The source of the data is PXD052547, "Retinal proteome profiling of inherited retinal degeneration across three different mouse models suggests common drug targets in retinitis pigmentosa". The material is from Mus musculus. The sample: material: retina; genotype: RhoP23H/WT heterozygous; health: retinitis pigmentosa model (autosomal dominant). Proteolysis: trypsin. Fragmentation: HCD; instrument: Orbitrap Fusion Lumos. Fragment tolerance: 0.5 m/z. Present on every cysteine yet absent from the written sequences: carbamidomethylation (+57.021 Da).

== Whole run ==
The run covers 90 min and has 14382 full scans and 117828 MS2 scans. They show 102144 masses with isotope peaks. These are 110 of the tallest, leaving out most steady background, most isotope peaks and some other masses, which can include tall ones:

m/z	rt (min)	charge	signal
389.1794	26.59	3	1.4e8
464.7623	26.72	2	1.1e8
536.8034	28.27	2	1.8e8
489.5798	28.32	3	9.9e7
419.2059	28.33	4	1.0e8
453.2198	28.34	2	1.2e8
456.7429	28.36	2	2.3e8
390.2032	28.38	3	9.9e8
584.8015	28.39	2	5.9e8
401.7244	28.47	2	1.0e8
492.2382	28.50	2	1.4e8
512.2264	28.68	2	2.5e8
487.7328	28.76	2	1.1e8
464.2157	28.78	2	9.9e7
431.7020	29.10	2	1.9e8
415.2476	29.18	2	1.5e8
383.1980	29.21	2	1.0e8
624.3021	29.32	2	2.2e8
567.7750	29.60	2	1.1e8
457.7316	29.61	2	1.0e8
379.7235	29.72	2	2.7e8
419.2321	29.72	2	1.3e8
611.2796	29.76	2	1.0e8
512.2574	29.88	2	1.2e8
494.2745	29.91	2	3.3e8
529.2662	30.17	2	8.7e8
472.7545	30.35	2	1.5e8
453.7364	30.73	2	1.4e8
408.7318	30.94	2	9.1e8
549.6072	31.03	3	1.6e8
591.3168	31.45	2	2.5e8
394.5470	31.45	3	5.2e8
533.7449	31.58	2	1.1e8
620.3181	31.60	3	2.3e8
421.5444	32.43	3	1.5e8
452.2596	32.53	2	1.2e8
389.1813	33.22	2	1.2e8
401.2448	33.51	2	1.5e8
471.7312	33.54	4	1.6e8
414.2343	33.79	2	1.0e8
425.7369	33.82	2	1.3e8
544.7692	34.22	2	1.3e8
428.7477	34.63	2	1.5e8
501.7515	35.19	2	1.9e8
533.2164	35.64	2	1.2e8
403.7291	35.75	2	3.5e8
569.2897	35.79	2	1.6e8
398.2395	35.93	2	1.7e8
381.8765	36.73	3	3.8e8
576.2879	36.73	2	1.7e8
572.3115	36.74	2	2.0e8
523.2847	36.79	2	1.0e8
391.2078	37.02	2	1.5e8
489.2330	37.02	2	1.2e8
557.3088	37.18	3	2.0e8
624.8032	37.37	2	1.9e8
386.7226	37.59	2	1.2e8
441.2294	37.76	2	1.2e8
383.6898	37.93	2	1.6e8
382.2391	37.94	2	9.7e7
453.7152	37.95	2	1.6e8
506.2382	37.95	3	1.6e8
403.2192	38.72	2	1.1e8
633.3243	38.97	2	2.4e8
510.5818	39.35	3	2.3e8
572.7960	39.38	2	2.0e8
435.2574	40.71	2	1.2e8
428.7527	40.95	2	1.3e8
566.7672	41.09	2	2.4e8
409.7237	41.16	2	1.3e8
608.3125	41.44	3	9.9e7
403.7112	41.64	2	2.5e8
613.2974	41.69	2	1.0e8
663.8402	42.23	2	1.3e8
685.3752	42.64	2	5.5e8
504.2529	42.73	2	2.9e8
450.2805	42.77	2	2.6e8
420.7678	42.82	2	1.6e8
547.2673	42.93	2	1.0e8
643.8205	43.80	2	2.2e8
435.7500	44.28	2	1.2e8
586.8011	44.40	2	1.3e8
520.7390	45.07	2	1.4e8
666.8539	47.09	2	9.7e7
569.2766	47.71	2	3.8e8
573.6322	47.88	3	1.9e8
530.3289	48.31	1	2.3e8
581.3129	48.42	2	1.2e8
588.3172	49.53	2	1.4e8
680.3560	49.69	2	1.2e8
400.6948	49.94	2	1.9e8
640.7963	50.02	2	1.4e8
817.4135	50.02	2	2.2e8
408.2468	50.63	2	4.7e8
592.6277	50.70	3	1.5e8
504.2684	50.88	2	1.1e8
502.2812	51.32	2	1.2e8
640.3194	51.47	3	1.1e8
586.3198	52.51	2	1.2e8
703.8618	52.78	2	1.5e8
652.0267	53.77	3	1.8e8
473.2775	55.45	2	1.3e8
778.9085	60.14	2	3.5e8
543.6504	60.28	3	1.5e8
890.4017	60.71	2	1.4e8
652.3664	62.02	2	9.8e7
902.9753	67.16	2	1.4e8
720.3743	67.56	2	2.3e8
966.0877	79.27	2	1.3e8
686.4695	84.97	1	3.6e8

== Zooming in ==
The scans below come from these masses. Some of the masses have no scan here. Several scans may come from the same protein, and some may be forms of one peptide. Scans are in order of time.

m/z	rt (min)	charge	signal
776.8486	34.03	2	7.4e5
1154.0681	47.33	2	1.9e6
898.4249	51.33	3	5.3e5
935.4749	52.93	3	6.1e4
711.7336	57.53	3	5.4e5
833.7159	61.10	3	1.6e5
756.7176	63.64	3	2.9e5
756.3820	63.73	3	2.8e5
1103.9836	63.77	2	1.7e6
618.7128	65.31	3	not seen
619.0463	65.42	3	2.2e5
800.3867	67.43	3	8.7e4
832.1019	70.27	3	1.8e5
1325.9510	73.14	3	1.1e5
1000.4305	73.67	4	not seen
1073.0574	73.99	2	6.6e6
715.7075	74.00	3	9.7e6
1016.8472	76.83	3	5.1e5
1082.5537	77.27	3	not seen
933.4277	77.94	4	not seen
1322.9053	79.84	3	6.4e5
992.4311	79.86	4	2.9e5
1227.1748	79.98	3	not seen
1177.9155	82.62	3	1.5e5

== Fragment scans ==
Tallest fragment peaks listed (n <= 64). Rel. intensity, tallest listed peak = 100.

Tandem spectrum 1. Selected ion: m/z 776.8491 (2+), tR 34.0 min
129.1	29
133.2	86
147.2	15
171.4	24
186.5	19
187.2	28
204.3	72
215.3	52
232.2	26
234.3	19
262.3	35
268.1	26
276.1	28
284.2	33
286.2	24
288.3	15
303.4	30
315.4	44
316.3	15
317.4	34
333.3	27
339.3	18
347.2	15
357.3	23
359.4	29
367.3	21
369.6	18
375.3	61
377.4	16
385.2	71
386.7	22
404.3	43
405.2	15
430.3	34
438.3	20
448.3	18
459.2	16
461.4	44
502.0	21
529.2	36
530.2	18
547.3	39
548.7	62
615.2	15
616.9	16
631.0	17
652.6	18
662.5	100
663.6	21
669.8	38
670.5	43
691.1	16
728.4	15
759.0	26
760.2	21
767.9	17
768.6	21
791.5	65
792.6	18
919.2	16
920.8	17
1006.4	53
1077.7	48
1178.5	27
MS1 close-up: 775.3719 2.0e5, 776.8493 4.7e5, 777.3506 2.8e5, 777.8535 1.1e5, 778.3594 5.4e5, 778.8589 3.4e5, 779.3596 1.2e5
Annotation:
147.2 → y1 +K
204.3 → y2 +G
317.4 → y3 +L
404.3 → y4 +S
461.4 → y5 +G
548.7 → y6 +S
662.5 → y7 +N
791.5 → y8 +E
1006.4 → y11 +SGA
1077.7 → y12 +A
1178.5 → y13 +T
669.8 → y14 2+ +C
215.3 → b2 +VD
375.3 → b3 +C
547.3 → b5 +TA
357.3 → b3-H2O
529.2 → b5-H2O
347.2 → a3
448.3 → a4
187.2 → a2 or y2-NH3
767.9 → p-H2O 2+
405.2 → y4 iso1
663.6 → y7 iso1
792.6 → y8 iso1
ID: VDCTASGAENSGSLGK
Chance of being right: 0.99

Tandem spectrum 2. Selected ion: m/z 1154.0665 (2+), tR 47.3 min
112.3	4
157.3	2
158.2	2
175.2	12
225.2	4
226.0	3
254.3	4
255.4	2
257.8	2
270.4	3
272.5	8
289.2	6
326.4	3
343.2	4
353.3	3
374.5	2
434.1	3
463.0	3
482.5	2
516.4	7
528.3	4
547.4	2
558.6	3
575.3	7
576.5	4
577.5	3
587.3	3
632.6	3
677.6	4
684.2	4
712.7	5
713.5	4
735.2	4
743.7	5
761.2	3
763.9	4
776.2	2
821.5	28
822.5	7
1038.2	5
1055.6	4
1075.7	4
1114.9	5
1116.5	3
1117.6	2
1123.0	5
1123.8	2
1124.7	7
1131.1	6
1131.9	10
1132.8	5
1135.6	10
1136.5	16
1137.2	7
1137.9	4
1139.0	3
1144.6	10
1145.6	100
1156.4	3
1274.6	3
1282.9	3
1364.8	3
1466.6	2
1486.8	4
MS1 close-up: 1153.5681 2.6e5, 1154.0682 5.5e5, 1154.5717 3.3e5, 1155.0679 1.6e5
Annotation:
175.2 → y1 +R
289.2 → y2 +N
516.4 → y5 +GVA
587.3 → y6 +A
821.5 → y8 +FS
270.4 → b2 +RL
575.3 → b5 +TGF
1144.6 → b10
1486.8 → b13 +IND
157.3 → y1-H2O
158.2 → y1-NH3
353.3 → b3-H2O
547.4 → a5
822.5 → y8 iso1
ID: RLTGFHETSN[Deamidated]INDFSAGVANR
Chance of being right: 0.60
Next best: RLTGFHETSNINDFSAGVANR selected as M+1, probability 0.10; RLTGFHETSNIN[Deamidated]DFSAGVANR, probability 0.05

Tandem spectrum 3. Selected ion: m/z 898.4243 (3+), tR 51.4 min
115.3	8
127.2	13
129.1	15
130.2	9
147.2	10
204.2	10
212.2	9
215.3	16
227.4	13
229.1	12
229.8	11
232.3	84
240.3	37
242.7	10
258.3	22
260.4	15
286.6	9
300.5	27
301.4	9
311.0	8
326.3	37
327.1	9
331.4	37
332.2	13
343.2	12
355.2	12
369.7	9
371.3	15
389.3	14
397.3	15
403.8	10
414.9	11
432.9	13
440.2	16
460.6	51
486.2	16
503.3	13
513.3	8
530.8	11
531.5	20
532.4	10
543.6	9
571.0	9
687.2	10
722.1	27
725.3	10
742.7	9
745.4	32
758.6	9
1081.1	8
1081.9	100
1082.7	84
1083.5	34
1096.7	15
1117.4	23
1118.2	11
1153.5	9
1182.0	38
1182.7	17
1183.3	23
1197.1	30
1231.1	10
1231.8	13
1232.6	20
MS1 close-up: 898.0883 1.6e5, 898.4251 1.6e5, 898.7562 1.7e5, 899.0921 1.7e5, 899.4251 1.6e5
Annotation:
147.2 → y1 +K
260.4 → y2 +L
758.6 → y8
1081.9 → y22 2+
1117.4 → y23 2+ +A
745.4 → y23 3+
1182.0 → y24 2+ +E
1231.1 → y25 2+ +V
232.3 → b2 +AC
331.4 → b3 +V
531.5 → b5 +EA
204.2 → a2
460.6 → b4 or y14 3+
ID: ACVEAPGGNPICSLHDQGAGGNGNVLK selected as M+1
Chance of being right: 0.25
Next best: ACVEAPGGNPICSLHDQGAGGN[Deamidated]GNVLK, probability 0.15; ACVEAPGGN[Deamidated]PICSLHDQGAGGNGNVLK, probability 0.15; ACVEAPGGNPICSLHDQ[Deamidated]GAGGNGNVLK, probability 0.10

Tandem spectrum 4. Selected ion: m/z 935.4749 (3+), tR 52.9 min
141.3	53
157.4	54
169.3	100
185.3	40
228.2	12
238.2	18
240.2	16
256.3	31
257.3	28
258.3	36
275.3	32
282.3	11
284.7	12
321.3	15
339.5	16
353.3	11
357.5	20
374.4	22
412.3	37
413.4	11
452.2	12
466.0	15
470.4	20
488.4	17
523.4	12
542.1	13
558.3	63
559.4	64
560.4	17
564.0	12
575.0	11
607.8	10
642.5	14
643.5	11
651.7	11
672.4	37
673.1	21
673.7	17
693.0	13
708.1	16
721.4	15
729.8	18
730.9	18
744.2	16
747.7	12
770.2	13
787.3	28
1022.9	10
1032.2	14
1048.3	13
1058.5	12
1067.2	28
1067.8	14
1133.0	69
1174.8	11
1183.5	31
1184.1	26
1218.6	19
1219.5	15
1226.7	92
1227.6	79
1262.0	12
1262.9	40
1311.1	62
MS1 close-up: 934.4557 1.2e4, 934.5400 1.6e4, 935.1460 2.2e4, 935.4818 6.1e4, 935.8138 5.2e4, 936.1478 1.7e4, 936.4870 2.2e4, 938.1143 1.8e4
Annotation:
275.3 → y2 +QK
374.4 → y3 +V
558.3 → y5 +PS
787.3 → y7 +DN
1218.6 → y11
747.7 → y14 2+ +SST
1133.0 → y21 2+
1183.5 → y22 2+ +T
1226.7 → y23 2+ +S
1262.0 → y24 2+ +A
1311.1 → y25 2+ +P
185.3 → b2 +LA
282.3 → b3 +P
353.3 → b4 +A
523.4 → b6-H2O
157.4 → a2
672.4 → y6 or b7
1067.2 → y20 2+ or b21 2+
1219.5 → y11 iso1
ID: LAPASTMASQ[Deamidated]RPVSSTGINFDNPSVQK
Chance of being right: 0.30
Next best: LAPASTMASQRPVSSTGIN[Deamidated]FDNPSVQK, probability 0.25; LAPASTMASQRPVSSTGINFDNPSVQK selected as M+1, probability 0.25

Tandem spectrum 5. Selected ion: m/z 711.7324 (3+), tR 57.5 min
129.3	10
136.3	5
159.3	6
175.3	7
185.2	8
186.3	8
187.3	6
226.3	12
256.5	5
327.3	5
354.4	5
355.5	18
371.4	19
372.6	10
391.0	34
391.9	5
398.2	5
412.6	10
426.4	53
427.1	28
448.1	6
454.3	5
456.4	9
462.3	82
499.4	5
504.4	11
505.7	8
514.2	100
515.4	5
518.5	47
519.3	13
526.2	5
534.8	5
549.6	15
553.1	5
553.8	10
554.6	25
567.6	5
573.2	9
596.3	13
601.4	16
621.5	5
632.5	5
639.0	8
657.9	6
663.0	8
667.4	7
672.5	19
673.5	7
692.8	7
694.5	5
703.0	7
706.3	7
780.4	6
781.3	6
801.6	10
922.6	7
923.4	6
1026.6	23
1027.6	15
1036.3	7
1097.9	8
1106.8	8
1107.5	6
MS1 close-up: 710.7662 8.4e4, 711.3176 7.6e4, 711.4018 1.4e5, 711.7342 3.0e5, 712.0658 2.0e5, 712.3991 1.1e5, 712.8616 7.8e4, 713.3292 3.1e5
Annotation:
175.3 → y1 +R
371.4 → y3 +PV
601.4 → y5 +TE
672.5 → y6 +A
801.6 → y7 +E
1026.6 → y9 +PQ
514.2 → y9 2+
549.6 → y10 2+ +A
596.3 → b6
355.5 → b7 2+ +L
780.4 → b8 +A
391.0 → b8 2+
426.4 → b9 2+ +A
922.6 → b10 +A
518.5 → b11 2+ +L
1106.8 → b12 +A
553.8 → b12 2+
673.5 → y6 iso1
1027.6 → y9 iso1
ID: VRPGSVLAAALAPQEATEPVR selected as M+1
Chance of being right: 0.80
Next best: VRPGSVLAAALAPQ[Deamidated]EATEPVR, probability 0.10

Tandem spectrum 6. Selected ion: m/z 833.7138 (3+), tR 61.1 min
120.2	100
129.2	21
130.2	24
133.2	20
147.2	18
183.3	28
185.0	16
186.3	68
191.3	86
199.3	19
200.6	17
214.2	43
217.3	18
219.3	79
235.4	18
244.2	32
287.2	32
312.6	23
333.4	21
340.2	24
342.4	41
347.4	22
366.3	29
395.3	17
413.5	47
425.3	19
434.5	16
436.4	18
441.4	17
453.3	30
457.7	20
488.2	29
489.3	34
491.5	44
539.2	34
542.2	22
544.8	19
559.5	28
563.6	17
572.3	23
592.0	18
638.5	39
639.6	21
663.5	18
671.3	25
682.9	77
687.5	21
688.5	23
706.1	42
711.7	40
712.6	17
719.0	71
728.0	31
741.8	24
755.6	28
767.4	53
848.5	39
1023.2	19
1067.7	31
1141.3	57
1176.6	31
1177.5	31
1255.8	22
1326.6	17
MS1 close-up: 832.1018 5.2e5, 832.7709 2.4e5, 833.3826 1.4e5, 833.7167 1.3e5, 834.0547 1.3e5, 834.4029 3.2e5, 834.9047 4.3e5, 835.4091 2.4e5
Annotation:
147.2 → y1 +K
488.2 → y4 +PML
559.5 → y9 2+
688.5 → y11 2+ +EE
711.7 → y18 3+
219.3 → b2 +FA
366.3 → b3 +F
453.3 → b4 +S
663.5 → b6 +PL
191.3 → a2
425.3 → a4
120.2 → immonium F
ID: FAFSPLSEEDEEDEQKEPMLK selected as M+1
Chance of being right: 0.55

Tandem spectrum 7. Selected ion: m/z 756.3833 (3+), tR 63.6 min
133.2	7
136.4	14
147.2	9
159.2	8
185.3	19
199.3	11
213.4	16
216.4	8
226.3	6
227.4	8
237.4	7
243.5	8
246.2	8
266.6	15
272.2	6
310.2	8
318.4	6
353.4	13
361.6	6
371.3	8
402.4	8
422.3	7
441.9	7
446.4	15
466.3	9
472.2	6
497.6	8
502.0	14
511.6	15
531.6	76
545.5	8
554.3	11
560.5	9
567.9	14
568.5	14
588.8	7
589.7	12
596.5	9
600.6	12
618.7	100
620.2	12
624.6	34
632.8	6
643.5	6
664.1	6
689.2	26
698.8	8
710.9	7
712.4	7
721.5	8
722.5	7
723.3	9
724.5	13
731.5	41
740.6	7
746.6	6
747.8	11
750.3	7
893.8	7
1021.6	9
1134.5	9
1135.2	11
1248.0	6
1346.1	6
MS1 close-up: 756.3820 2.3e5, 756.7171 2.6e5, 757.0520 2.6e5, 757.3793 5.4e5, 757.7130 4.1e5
Annotation:
531.6 → y5
618.7 → y6 +S
731.5 → y7 +L
227.4 → b2 +II
511.6 → b9 2+
1248.0 → b11 +LL
600.6 → y6-H2O
199.3 → a2
266.6 → y5 2+ or b3-H2O
ID: IIGVHQEDELLECLSPATSR
Chance of being right: 0.90

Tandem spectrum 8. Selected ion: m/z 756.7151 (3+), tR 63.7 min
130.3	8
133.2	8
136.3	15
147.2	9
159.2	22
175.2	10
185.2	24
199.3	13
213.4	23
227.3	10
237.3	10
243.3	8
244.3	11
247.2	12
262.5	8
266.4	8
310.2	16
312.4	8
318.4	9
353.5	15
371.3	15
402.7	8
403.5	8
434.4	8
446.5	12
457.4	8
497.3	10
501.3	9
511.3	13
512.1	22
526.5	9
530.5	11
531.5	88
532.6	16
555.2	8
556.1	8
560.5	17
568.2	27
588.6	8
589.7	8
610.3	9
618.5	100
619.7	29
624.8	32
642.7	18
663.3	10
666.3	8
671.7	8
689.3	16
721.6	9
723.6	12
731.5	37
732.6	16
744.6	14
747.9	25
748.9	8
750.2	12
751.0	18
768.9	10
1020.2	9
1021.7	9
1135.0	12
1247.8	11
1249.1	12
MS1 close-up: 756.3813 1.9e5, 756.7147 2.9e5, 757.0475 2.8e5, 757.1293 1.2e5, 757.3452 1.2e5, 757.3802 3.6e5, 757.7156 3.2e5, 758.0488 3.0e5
Annotation: no ion series assigned
ID: no confident match

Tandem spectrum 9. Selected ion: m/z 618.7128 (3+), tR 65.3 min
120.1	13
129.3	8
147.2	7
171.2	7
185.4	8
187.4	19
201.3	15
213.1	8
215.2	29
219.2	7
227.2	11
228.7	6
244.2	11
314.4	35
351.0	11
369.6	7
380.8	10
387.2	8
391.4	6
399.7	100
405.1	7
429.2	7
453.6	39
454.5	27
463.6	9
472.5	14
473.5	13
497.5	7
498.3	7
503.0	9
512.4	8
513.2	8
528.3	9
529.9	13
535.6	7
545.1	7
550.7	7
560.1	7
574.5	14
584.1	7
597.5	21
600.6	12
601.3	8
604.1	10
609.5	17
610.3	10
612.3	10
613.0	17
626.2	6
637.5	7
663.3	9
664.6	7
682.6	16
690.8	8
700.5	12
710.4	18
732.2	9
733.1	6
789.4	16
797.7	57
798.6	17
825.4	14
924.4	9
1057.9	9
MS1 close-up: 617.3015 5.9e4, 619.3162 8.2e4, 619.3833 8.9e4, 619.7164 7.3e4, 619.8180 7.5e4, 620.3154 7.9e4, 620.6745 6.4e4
Annotation:
700.5 → y6
351.0 → y6 2+
797.7 → y7 +P
399.7 → y7 2+
535.6 → b5
663.3 → b6 +Q
380.8 → b7 2+ +P
626.2 → b12 2+
690.8 → b13 2+ +E
613.0 → p-H2O 3+
798.6 → y7 iso1
ID: KPPVLQPLALPPELSVR
Chance of being right: 0.95

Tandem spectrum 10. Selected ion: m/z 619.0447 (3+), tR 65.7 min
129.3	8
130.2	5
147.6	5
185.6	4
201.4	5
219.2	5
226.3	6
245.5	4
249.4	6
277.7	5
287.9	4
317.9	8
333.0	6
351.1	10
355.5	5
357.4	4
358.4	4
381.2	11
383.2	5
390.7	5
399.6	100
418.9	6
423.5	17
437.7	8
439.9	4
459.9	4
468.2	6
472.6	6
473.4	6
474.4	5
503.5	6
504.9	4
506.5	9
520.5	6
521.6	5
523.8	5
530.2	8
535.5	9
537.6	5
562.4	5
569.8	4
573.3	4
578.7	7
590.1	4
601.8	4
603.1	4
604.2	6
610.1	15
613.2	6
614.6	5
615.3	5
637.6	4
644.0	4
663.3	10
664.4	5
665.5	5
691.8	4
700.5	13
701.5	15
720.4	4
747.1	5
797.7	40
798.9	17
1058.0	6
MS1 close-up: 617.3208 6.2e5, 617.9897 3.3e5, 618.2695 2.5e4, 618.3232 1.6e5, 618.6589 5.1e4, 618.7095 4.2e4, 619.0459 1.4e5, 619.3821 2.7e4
Annotation:
700.5 → y6
351.1 → y6 2+
797.7 → y7 +P
399.6 → y7 2+
226.3 → b2 +KP
535.5 → b5 +PVL
663.3 → b6 +Q
381.2 → b7 2+ +P
437.7 → b8 2+ +L
664.4 → b6 iso1
ID: KPPVLQPLALPPELSVR selected as M+1
Chance of being right: 0.65
Next best: KPPVLQ[Deamidated]PLALPPELSVR, probability 0.25

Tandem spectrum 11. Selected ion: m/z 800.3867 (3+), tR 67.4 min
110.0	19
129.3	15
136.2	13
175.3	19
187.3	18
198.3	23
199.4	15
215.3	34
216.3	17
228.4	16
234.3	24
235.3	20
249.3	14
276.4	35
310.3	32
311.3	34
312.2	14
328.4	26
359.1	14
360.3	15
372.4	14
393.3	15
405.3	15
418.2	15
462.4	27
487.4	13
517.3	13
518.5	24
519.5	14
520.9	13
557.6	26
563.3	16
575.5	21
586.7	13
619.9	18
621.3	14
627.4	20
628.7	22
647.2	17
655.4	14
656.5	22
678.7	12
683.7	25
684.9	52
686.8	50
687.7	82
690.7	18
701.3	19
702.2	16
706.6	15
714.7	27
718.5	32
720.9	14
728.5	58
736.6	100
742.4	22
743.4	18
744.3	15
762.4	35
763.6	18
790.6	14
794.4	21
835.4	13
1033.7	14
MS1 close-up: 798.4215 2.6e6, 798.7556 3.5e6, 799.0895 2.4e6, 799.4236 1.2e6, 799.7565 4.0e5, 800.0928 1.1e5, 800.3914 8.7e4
Annotation: no ion series assigned
ID: not identified

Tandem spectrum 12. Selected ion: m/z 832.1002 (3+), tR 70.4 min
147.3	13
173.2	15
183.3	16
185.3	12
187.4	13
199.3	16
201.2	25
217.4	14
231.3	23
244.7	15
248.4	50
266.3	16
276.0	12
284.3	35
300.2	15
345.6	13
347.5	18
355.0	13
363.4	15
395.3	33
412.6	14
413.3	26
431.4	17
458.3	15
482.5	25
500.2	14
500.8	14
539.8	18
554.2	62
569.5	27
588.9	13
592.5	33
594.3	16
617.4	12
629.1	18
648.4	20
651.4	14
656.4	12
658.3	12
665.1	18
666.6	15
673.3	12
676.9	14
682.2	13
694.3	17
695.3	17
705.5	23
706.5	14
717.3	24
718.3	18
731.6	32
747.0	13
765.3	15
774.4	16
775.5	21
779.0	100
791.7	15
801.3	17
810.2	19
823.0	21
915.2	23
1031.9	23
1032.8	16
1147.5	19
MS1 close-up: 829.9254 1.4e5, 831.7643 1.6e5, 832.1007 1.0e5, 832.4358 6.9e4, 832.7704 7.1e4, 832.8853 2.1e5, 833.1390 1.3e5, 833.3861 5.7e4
Annotation:
147.3 → y1 +K
248.4 → y2 +T
363.4 → y3 +D
717.3 → y7
673.3 → y12 2+
915.2 → y17 2+
1031.9 → y19 2+ +SF
731.6 → y20 3+ +E
1147.5 → y21 2+ +T
765.3 → y21 3+
201.2 → b2 +EA
458.3 → y4-H2O
500.2 → b5-H2O
173.2 → a2
ID: EATESFASDPILYRPVAVALDTK selected as M+1
Chance of being right: 0.75

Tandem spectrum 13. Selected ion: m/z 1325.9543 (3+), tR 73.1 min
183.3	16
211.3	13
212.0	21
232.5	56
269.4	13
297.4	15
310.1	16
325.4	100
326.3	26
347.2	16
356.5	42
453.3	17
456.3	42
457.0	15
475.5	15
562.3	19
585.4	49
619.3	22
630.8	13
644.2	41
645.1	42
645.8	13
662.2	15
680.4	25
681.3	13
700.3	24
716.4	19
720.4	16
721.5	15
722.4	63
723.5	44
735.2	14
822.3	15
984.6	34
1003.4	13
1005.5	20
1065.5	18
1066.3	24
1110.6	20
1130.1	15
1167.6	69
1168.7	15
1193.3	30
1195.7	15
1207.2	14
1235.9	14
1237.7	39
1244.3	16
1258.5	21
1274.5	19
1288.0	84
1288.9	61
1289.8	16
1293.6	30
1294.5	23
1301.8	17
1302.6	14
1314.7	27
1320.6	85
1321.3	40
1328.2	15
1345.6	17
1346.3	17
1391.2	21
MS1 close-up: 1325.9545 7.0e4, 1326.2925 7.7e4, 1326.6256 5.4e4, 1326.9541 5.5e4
Annotation:
232.5 → y2 +GR
347.2 → y3 +D
475.5 → y4 +Q
562.3 → y5 +S
722.4 → y6 +C
1288.0 → y13
984.6 → y20 2+
1066.3 → y21 2+ +Y
1301.8 → b24 2+
1288.9 → y13 iso1
ID: GLVPLHWADDDGNPTEQYPLNPN[Deamidated]GSPGGIAGICSQDGR
Chance of being right: 0.25
Next best: GLVPLHWADDDGNPTEQYPLNPNGSPGGIAGICSQDGR selected as M+1, probability 0.20; GLVPLHWADDDGNPTEQ[Deamidated]YPLNPNGSPGGIAGICSQDGR, probability 0.15; GLVPLHWADDDGN[Deamidated]PTEQYPLNPNGSPGGIAGICSQDGR, probability 0.15

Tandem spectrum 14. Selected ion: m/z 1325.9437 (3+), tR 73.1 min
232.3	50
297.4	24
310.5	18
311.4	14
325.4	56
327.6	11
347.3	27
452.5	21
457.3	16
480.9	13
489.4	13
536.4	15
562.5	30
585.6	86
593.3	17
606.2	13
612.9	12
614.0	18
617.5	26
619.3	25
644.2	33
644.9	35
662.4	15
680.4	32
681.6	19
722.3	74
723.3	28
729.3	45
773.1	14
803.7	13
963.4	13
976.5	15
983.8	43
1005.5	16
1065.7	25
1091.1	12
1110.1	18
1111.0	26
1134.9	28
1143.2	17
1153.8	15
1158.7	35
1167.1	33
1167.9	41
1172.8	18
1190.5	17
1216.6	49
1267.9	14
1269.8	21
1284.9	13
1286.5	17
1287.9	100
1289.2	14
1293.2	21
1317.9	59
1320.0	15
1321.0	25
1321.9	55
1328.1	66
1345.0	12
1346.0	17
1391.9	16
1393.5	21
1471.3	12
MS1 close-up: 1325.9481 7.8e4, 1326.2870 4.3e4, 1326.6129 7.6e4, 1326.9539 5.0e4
Annotation:
232.3 → y2 +GR
347.3 → y3 +D
562.5 → y5 +SQ
722.3 → y6 +C
963.4 → y9 +AGI
1190.5 → y12 +GGI
1287.9 → y13 +P
1065.7 → y21 2+
617.5 → b6
803.7 → b7 +W
1391.9 → b13
1005.5 → b18 2+
1111.0 → b20 2+ +PL
1167.9 → b21 2+ +N
1216.6 → b22 2+ +P
457.3 → y4-H2O
1172.8 → y12-H2O
1158.7 → b21-H2O 2+
452.5 → a5
1320.0 → p-H2O 3+
723.3 → y6 iso1
ID: GLVPLHWADDDGN[Deamidated]PTEQYPLNPNGSPGGIAGICSQDGR
Chance of being right: 0.65
Next best: GLVPLHWADDDGNPTEQ[Deamidated]YPLNPNGSPGGIAGICSQDGR, probability 0.05

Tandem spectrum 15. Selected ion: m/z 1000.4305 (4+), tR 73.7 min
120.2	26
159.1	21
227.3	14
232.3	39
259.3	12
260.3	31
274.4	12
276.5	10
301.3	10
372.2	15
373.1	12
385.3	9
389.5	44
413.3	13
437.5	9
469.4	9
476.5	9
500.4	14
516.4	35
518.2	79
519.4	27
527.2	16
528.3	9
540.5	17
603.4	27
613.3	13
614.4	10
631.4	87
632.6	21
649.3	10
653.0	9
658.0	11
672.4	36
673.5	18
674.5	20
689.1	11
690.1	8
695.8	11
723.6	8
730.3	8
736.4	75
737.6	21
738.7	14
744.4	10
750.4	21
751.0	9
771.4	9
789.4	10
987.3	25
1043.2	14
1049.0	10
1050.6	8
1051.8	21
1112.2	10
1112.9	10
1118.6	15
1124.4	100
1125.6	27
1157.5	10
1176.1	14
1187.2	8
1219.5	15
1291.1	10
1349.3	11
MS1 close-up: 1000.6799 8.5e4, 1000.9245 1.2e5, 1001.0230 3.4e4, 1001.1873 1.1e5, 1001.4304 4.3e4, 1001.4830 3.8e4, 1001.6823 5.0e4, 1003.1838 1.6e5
Annotation:
469.4 → y3 +M[Oxidation]FR
540.5 → y4 +A
736.4 → y6 +PV
437.5 → y7 2+ +H
987.3 → y17 2+
1124.4 → y19 2+ +FQ
260.3 → b2 +CV
389.5 → b3 +E
518.2 → b4 +E
631.4 → b5 +L
1157.5 → b9
613.3 → b5-H2O
730.3 → b12-H2O 2+
232.3 → a2
603.4 → a5
120.2 → immonium F
159.1 → immonium W
519.4 → b4 iso1
632.6 → b5 iso1
737.6 → y6 iso1
ID: CVEELPEWNFDGSSTFQSEGSNSDM[Oxidation]YLHPVAM[Oxidation]FR
Chance of being right: 0.90

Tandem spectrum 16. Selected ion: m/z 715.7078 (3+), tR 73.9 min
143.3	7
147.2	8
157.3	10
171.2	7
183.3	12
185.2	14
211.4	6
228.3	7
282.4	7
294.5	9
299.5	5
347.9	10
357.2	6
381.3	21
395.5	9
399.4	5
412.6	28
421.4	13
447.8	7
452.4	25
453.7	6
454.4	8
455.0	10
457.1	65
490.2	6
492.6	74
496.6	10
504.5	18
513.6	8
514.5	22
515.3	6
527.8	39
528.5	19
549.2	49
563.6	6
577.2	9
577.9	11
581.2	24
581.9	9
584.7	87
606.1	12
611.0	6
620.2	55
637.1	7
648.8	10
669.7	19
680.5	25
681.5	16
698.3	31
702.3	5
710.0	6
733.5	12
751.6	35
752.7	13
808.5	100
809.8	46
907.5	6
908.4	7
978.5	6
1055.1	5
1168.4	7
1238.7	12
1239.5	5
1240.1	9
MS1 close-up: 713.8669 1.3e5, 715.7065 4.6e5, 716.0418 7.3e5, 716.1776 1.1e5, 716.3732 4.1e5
Annotation:
147.2 → y1 +K
294.5 → y2 +F
381.3 → y3 +S
452.4 → y4 +A
581.2 → y5 +E
680.5 → y6 +V
751.6 → y7 +A
808.5 → y8 +G
907.5 → y9 +V
454.4 → y9 2+
978.5 → y10 +A
185.2 → b2 +LA
395.5 → b4 +PI
496.6 → b5 +T
549.2 → b11 2+
584.7 → b12 2+ +A
1238.7 → b13 +A
620.2 → b13 2+
669.7 → b14 2+ +V
611.0 → b13-H2O 2+
157.3 → a2
698.3 → b7 or b15 2+
733.5 → b16 2+ or y7-H2O
710.0 → p-H2O 3+
752.7 → y7 iso1
ID: LAPITSDPTEAAAVGAVEASFK
Chance of being right: 0.99

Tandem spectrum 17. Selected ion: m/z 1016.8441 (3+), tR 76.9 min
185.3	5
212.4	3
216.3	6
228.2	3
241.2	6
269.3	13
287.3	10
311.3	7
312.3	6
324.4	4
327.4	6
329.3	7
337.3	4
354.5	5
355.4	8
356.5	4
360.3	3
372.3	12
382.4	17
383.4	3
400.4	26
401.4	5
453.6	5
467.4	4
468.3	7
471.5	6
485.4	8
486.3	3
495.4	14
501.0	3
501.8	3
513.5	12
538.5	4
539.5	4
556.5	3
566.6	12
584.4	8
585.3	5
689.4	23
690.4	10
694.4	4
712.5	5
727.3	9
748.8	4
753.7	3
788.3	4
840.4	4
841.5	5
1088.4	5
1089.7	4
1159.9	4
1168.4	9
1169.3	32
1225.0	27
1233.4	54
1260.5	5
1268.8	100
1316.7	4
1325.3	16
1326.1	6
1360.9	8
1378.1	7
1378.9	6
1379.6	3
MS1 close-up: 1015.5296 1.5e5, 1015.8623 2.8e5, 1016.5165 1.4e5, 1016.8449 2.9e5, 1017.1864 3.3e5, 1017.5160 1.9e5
Annotation:
727.3 → y6
689.4 → y12 2+
1169.3 → y20 2+
1233.4 → y21 2+ +Q
1268.8 → y22 2+ +A
1325.3 → y23 2+ +L
228.2 → b3 +LGG
329.3 → b4 +T
400.4 → b5 +A
513.5 → b6 +L
584.4 → b7 +A
712.5 → b8 +Q
311.3 → b4-H2O
382.4 → b5-H2O
495.4 → b6-H2O
566.6 → b7-H2O
372.3 → a5
383.4 → b5-H2O iso1
401.4 → b5 iso1
ID: LGGTALAQCFSQ[Deamidated]LGEHPPDLDLPENLVR
Chance of being right: 0.55
Next best: LGGTALAQ[Deamidated]CFSQLGEHPPDLDLPENLVR, probability 0.15

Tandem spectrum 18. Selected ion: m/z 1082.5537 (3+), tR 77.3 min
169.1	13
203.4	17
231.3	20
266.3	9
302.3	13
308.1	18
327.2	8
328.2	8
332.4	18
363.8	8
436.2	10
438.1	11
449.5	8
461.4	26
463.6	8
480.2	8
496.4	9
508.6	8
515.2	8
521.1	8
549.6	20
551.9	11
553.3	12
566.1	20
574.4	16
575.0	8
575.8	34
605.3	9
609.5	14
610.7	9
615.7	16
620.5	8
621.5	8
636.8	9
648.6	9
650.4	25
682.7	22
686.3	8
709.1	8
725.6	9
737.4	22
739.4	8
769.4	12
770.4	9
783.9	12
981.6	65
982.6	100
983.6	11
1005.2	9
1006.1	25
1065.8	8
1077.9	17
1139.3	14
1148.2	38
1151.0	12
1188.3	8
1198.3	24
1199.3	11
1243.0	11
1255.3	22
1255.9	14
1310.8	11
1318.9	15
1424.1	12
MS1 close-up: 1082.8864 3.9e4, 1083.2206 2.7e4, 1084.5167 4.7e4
Annotation:
332.4 → y3 +GQK
461.4 → y4 +E
574.4 → y5 +I
575.8 → y9 2+
1148.2 → y20 2+
982.6 → y26 3+
1006.1 → y27 3+ +A
231.3 → b2 +VM
302.3 → b3 +A
496.4 → b5 +PP
609.5 → b6 +L
725.6 → b14 2+
1139.3 → y20-H2O 2+
203.4 → a2
737.4 → y6 or b7
1255.3 → y22 2+ or b23 2+
ID: VMAPPLQITPQTATVAFDN[Deamidated]VHFEYIEGQK
Chance of being right: 0.50
Next best: VMAPPLQITPQ[Deamidated]TATVAFDNVHFEYIEGQK, probability 0.20; VMAPPLQITPQTATVAFDNVHFEYIEGQK selected as M+1, probability 0.15

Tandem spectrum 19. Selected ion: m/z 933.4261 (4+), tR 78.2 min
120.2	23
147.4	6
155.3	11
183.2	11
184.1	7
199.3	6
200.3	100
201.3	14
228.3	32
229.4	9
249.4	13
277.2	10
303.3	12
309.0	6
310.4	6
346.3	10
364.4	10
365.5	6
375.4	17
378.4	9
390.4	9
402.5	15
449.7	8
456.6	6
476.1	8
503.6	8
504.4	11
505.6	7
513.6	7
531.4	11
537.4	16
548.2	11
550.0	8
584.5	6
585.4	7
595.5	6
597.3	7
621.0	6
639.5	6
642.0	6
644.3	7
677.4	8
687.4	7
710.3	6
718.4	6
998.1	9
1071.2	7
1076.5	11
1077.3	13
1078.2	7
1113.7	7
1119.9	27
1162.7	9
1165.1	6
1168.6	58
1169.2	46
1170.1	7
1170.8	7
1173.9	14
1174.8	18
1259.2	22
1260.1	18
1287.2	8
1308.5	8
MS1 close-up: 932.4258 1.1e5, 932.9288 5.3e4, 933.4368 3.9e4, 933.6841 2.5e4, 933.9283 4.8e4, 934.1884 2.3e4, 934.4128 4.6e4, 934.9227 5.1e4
Annotation:
147.4 → y1 +K
303.3 → y5 2+
718.4 → y6 +L
550.0 → y10 2+
585.4 → y11 2+ +A
1259.2 → y23 2+
1119.9 → y30 3+
1168.6 → y31 3+ +F
228.3 → b2 +NI
375.4 → b3 +F
504.4 → b4 +E
1165.1 → y21-H2O 2+
200.3 → a2
1308.5 → b23-H2O 2+ or y24 2+
120.2 → immonium F
ID: NIFESFVDYVAVEQLDGDNKYDAGEHGLQ[Deamidated]EAEK
Chance of being right: 0.55
Next best: NIFESFVDYVAVEQLDGDN[Deamidated]KYDAGEHGLQEAEK, probability 0.10; NIFESFVDYVAVEQ[Deamidated]LDGDNKYDAGEHGLQEAEK, probability 0.10

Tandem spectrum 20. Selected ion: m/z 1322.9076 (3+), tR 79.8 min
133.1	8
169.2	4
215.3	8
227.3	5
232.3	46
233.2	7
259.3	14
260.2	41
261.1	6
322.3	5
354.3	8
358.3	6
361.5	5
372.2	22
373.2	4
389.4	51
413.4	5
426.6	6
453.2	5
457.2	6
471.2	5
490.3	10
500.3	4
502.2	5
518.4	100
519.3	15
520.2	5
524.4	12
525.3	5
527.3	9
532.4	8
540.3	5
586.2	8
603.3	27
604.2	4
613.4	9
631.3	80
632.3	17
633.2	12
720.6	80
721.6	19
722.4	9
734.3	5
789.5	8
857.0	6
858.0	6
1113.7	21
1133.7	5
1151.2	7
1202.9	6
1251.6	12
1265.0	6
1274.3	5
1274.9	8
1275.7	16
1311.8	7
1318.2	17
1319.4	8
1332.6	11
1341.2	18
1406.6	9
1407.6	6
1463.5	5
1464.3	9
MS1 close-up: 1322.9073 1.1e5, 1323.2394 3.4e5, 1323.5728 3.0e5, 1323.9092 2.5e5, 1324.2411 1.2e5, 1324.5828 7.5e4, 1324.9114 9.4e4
Relative to scan 15, this peptide measures about 31.99 Da lighter. Shared peaks include that scan's b2, b3, b4 and b5.
Annotation:
322.3 → y2 +FR
227.3 → y3 2+ +M
524.4 → y4 +A
720.6 → y6 +PV
1133.7 → y9 +YLH
1202.9 → y21 2+
1274.9 → y23 2+ +GS
260.2 → b2 +CV
389.4 → b3 +E
518.4 → b4 +E
631.3 → b5 +L
500.3 → b4-H2O
613.4 → b5-H2O
133.1 → a1
232.3 → a2
490.3 → a4
519.3 → b4 iso1
525.3 → y4 iso1
632.3 → b5 iso1
721.6 → y6 iso1
ID: CVEELPEWNFDGSSTFQSEGSNSDMYLHPVAMFR
Chance of being right: 0.90

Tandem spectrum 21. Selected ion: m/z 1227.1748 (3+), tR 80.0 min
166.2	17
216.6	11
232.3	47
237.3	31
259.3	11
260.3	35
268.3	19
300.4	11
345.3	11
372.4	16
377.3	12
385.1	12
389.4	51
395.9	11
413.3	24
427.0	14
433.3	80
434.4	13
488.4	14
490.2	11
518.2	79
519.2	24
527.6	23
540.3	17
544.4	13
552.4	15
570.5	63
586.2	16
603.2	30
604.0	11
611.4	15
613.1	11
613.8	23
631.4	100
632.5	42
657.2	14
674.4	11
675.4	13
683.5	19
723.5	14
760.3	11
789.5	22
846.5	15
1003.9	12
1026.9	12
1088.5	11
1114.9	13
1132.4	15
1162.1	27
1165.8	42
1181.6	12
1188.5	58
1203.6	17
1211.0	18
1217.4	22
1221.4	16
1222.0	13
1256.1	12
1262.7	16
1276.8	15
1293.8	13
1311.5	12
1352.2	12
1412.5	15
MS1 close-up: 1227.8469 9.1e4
Relative to scan 15, this peptide measures about 319.19 Da lighter. Shared peaks include scan 15's b2, b3, b4 and b5.
Annotation:
166.2 → y1 +M[Oxidation]
237.3 → y2 +A
433.3 → y4 +PV
570.5 → y5 +H
683.5 → y6 +L
846.5 → y7 +Y
1293.8 → y11
1188.5 → y22 2+
1412.5 → y25 2+ +WNF
260.3 → b2 +CV
389.4 → b3 +E
518.2 → b4 +E
631.4 → b5 +L
1352.2 → b24 2+
552.4 → y5-H2O
232.3 → a2
1221.4 → p-H2O 3+
434.4 → y4 iso1
519.2 → b4 iso1
632.5 → b5 iso1
ID: CVEELPEWNFDGSSTFQSEGSNSDMYLHPVAM[Oxidation]
Chance of being right: 0.90

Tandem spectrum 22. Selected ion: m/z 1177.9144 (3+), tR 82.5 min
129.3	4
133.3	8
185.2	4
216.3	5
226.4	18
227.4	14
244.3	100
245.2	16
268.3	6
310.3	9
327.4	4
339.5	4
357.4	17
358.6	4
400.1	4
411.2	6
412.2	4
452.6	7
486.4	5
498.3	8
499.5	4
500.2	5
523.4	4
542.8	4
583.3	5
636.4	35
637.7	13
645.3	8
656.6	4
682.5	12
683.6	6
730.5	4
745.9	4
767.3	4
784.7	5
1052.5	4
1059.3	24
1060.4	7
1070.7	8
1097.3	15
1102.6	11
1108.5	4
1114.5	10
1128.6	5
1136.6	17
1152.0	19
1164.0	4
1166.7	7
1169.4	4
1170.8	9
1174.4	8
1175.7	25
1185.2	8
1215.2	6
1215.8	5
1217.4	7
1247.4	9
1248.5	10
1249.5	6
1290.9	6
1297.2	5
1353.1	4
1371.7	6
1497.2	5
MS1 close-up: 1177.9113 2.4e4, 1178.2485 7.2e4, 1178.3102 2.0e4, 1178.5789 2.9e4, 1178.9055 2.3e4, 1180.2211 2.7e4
Annotation:
310.3 → y2 +YK
411.2 → y3 +T
636.4 → y5 +PQ
1070.7 → y9
1247.4 → y21 2+
1059.3 → y28 3+
244.3 → b2 +DQ
357.4 → b3 +I
1497.2 → b27 2+
129.3 → y1-H2O
226.4 → b2-H2O
523.4 → b5-H2O
216.3 → a2
358.6 → b3 iso1
ID: DQIPSPGLMVFPKPQTALEYTFSMSEPQTYK selected as M+1
Chance of being right: 0.65
Next best: DQIPSPGLMVFPKPQ[Deamidated]TALEYTFSMSEPQTYK, probability 0.20

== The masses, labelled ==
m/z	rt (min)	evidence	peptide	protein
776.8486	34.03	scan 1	VDCTASGAENSGSLGK	Gprin1
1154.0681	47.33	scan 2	RLTGFHETSN[Deamidated]INDFSAGVANR (uncertain)	Glul, if the peptide is right
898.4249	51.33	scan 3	ACVEAPGGNPICSLHDQGAGGNGNVLK selected as M+1 (only a guess)	Pfas, if the peptide is right
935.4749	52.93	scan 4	LAPASTMASQ[Deamidated]RPVSSTGINFDNPSVQK (only a guess)	Ncoa5, if the peptide is right
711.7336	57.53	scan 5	VRPGSVLAAALAPQEATEPVR selected as M+1 (modification uncertain)	Gprin1
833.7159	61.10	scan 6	FAFSPLSEEDEEDEQKEPMLK selected as M+1 (uncertain)	Tmem87a, if the peptide is right
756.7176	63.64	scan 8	unassigned	-
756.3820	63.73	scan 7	IIGVHQEDELLECLSPATSR	Usp7
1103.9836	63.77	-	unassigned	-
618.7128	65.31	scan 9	KPPVLQPLALPPELSVR	Pfas
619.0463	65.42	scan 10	KPPVLQPLALPPELSVR selected as M+1 (uncertain)	Pfas
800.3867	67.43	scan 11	unassigned	-
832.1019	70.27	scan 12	EATESFASDPILYRPVAVALDTK selected as M+1 (uncertain)	Pkm, if the peptide is right
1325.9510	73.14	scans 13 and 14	GLVPLHWADDDGN[Deamidated]PTEQYPLNPNGSPGGIAGICSQDGR (uncertain)	Pfas, if the peptide is right
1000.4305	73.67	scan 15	CVEELPEWNFDGSSTFQSEGSNSDM[Oxidation]YLHPVAM[Oxidation]FR	Glul
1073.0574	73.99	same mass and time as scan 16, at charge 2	LAPITSDPTEAAAVGAVEASFK	Pkm
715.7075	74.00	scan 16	LAPITSDPTEAAAVGAVEASFK	Pkm
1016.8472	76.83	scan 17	LGGTALAQCFSQ[Deamidated]LGEHPPDLDLPENLVR (uncertain)	Pfas, if the peptide is right
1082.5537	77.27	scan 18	VMAPPLQITPQTATVAFDN[Deamidated]VHFEYIEGQK (modification uncertain)	Abcb7
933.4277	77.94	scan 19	NIFESFVDYVAVEQLDGDNKYDAGEHGLQ[Deamidated]EAEK (uncertain)	Usp7, if the peptide is right
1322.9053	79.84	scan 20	CVEELPEWNFDGSSTFQSEGSNSDMYLHPVAMFR	Glul
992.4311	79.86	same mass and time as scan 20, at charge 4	CVEELPEWNFDGSSTFQSEGSNSDMYLHPVAMFR	Glul
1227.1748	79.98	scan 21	CVEELPEWNFDGSSTFQSEGSNSDMYLHPVAM[Oxidation]	Glul
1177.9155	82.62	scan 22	DQIPSPGLMVFPKPQTALEYTFSMSEPQTYK selected as M+1 (uncertain)	Atp1b3

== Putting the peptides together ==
- Scans 1 and 5: 2 peptides of G protein-regulated inducer of neurite outgrowth 1 (Gprin1, Q3UNH4). These scans cover residues 154-169 and 813-833 of its 932 residues.
- Scans 15, 20 and 21: 2 peptides of Glutamine synthetase (Glul, P15105). These scans cover residues 53-86 of its 373 residues. Scan 2 may belong here too.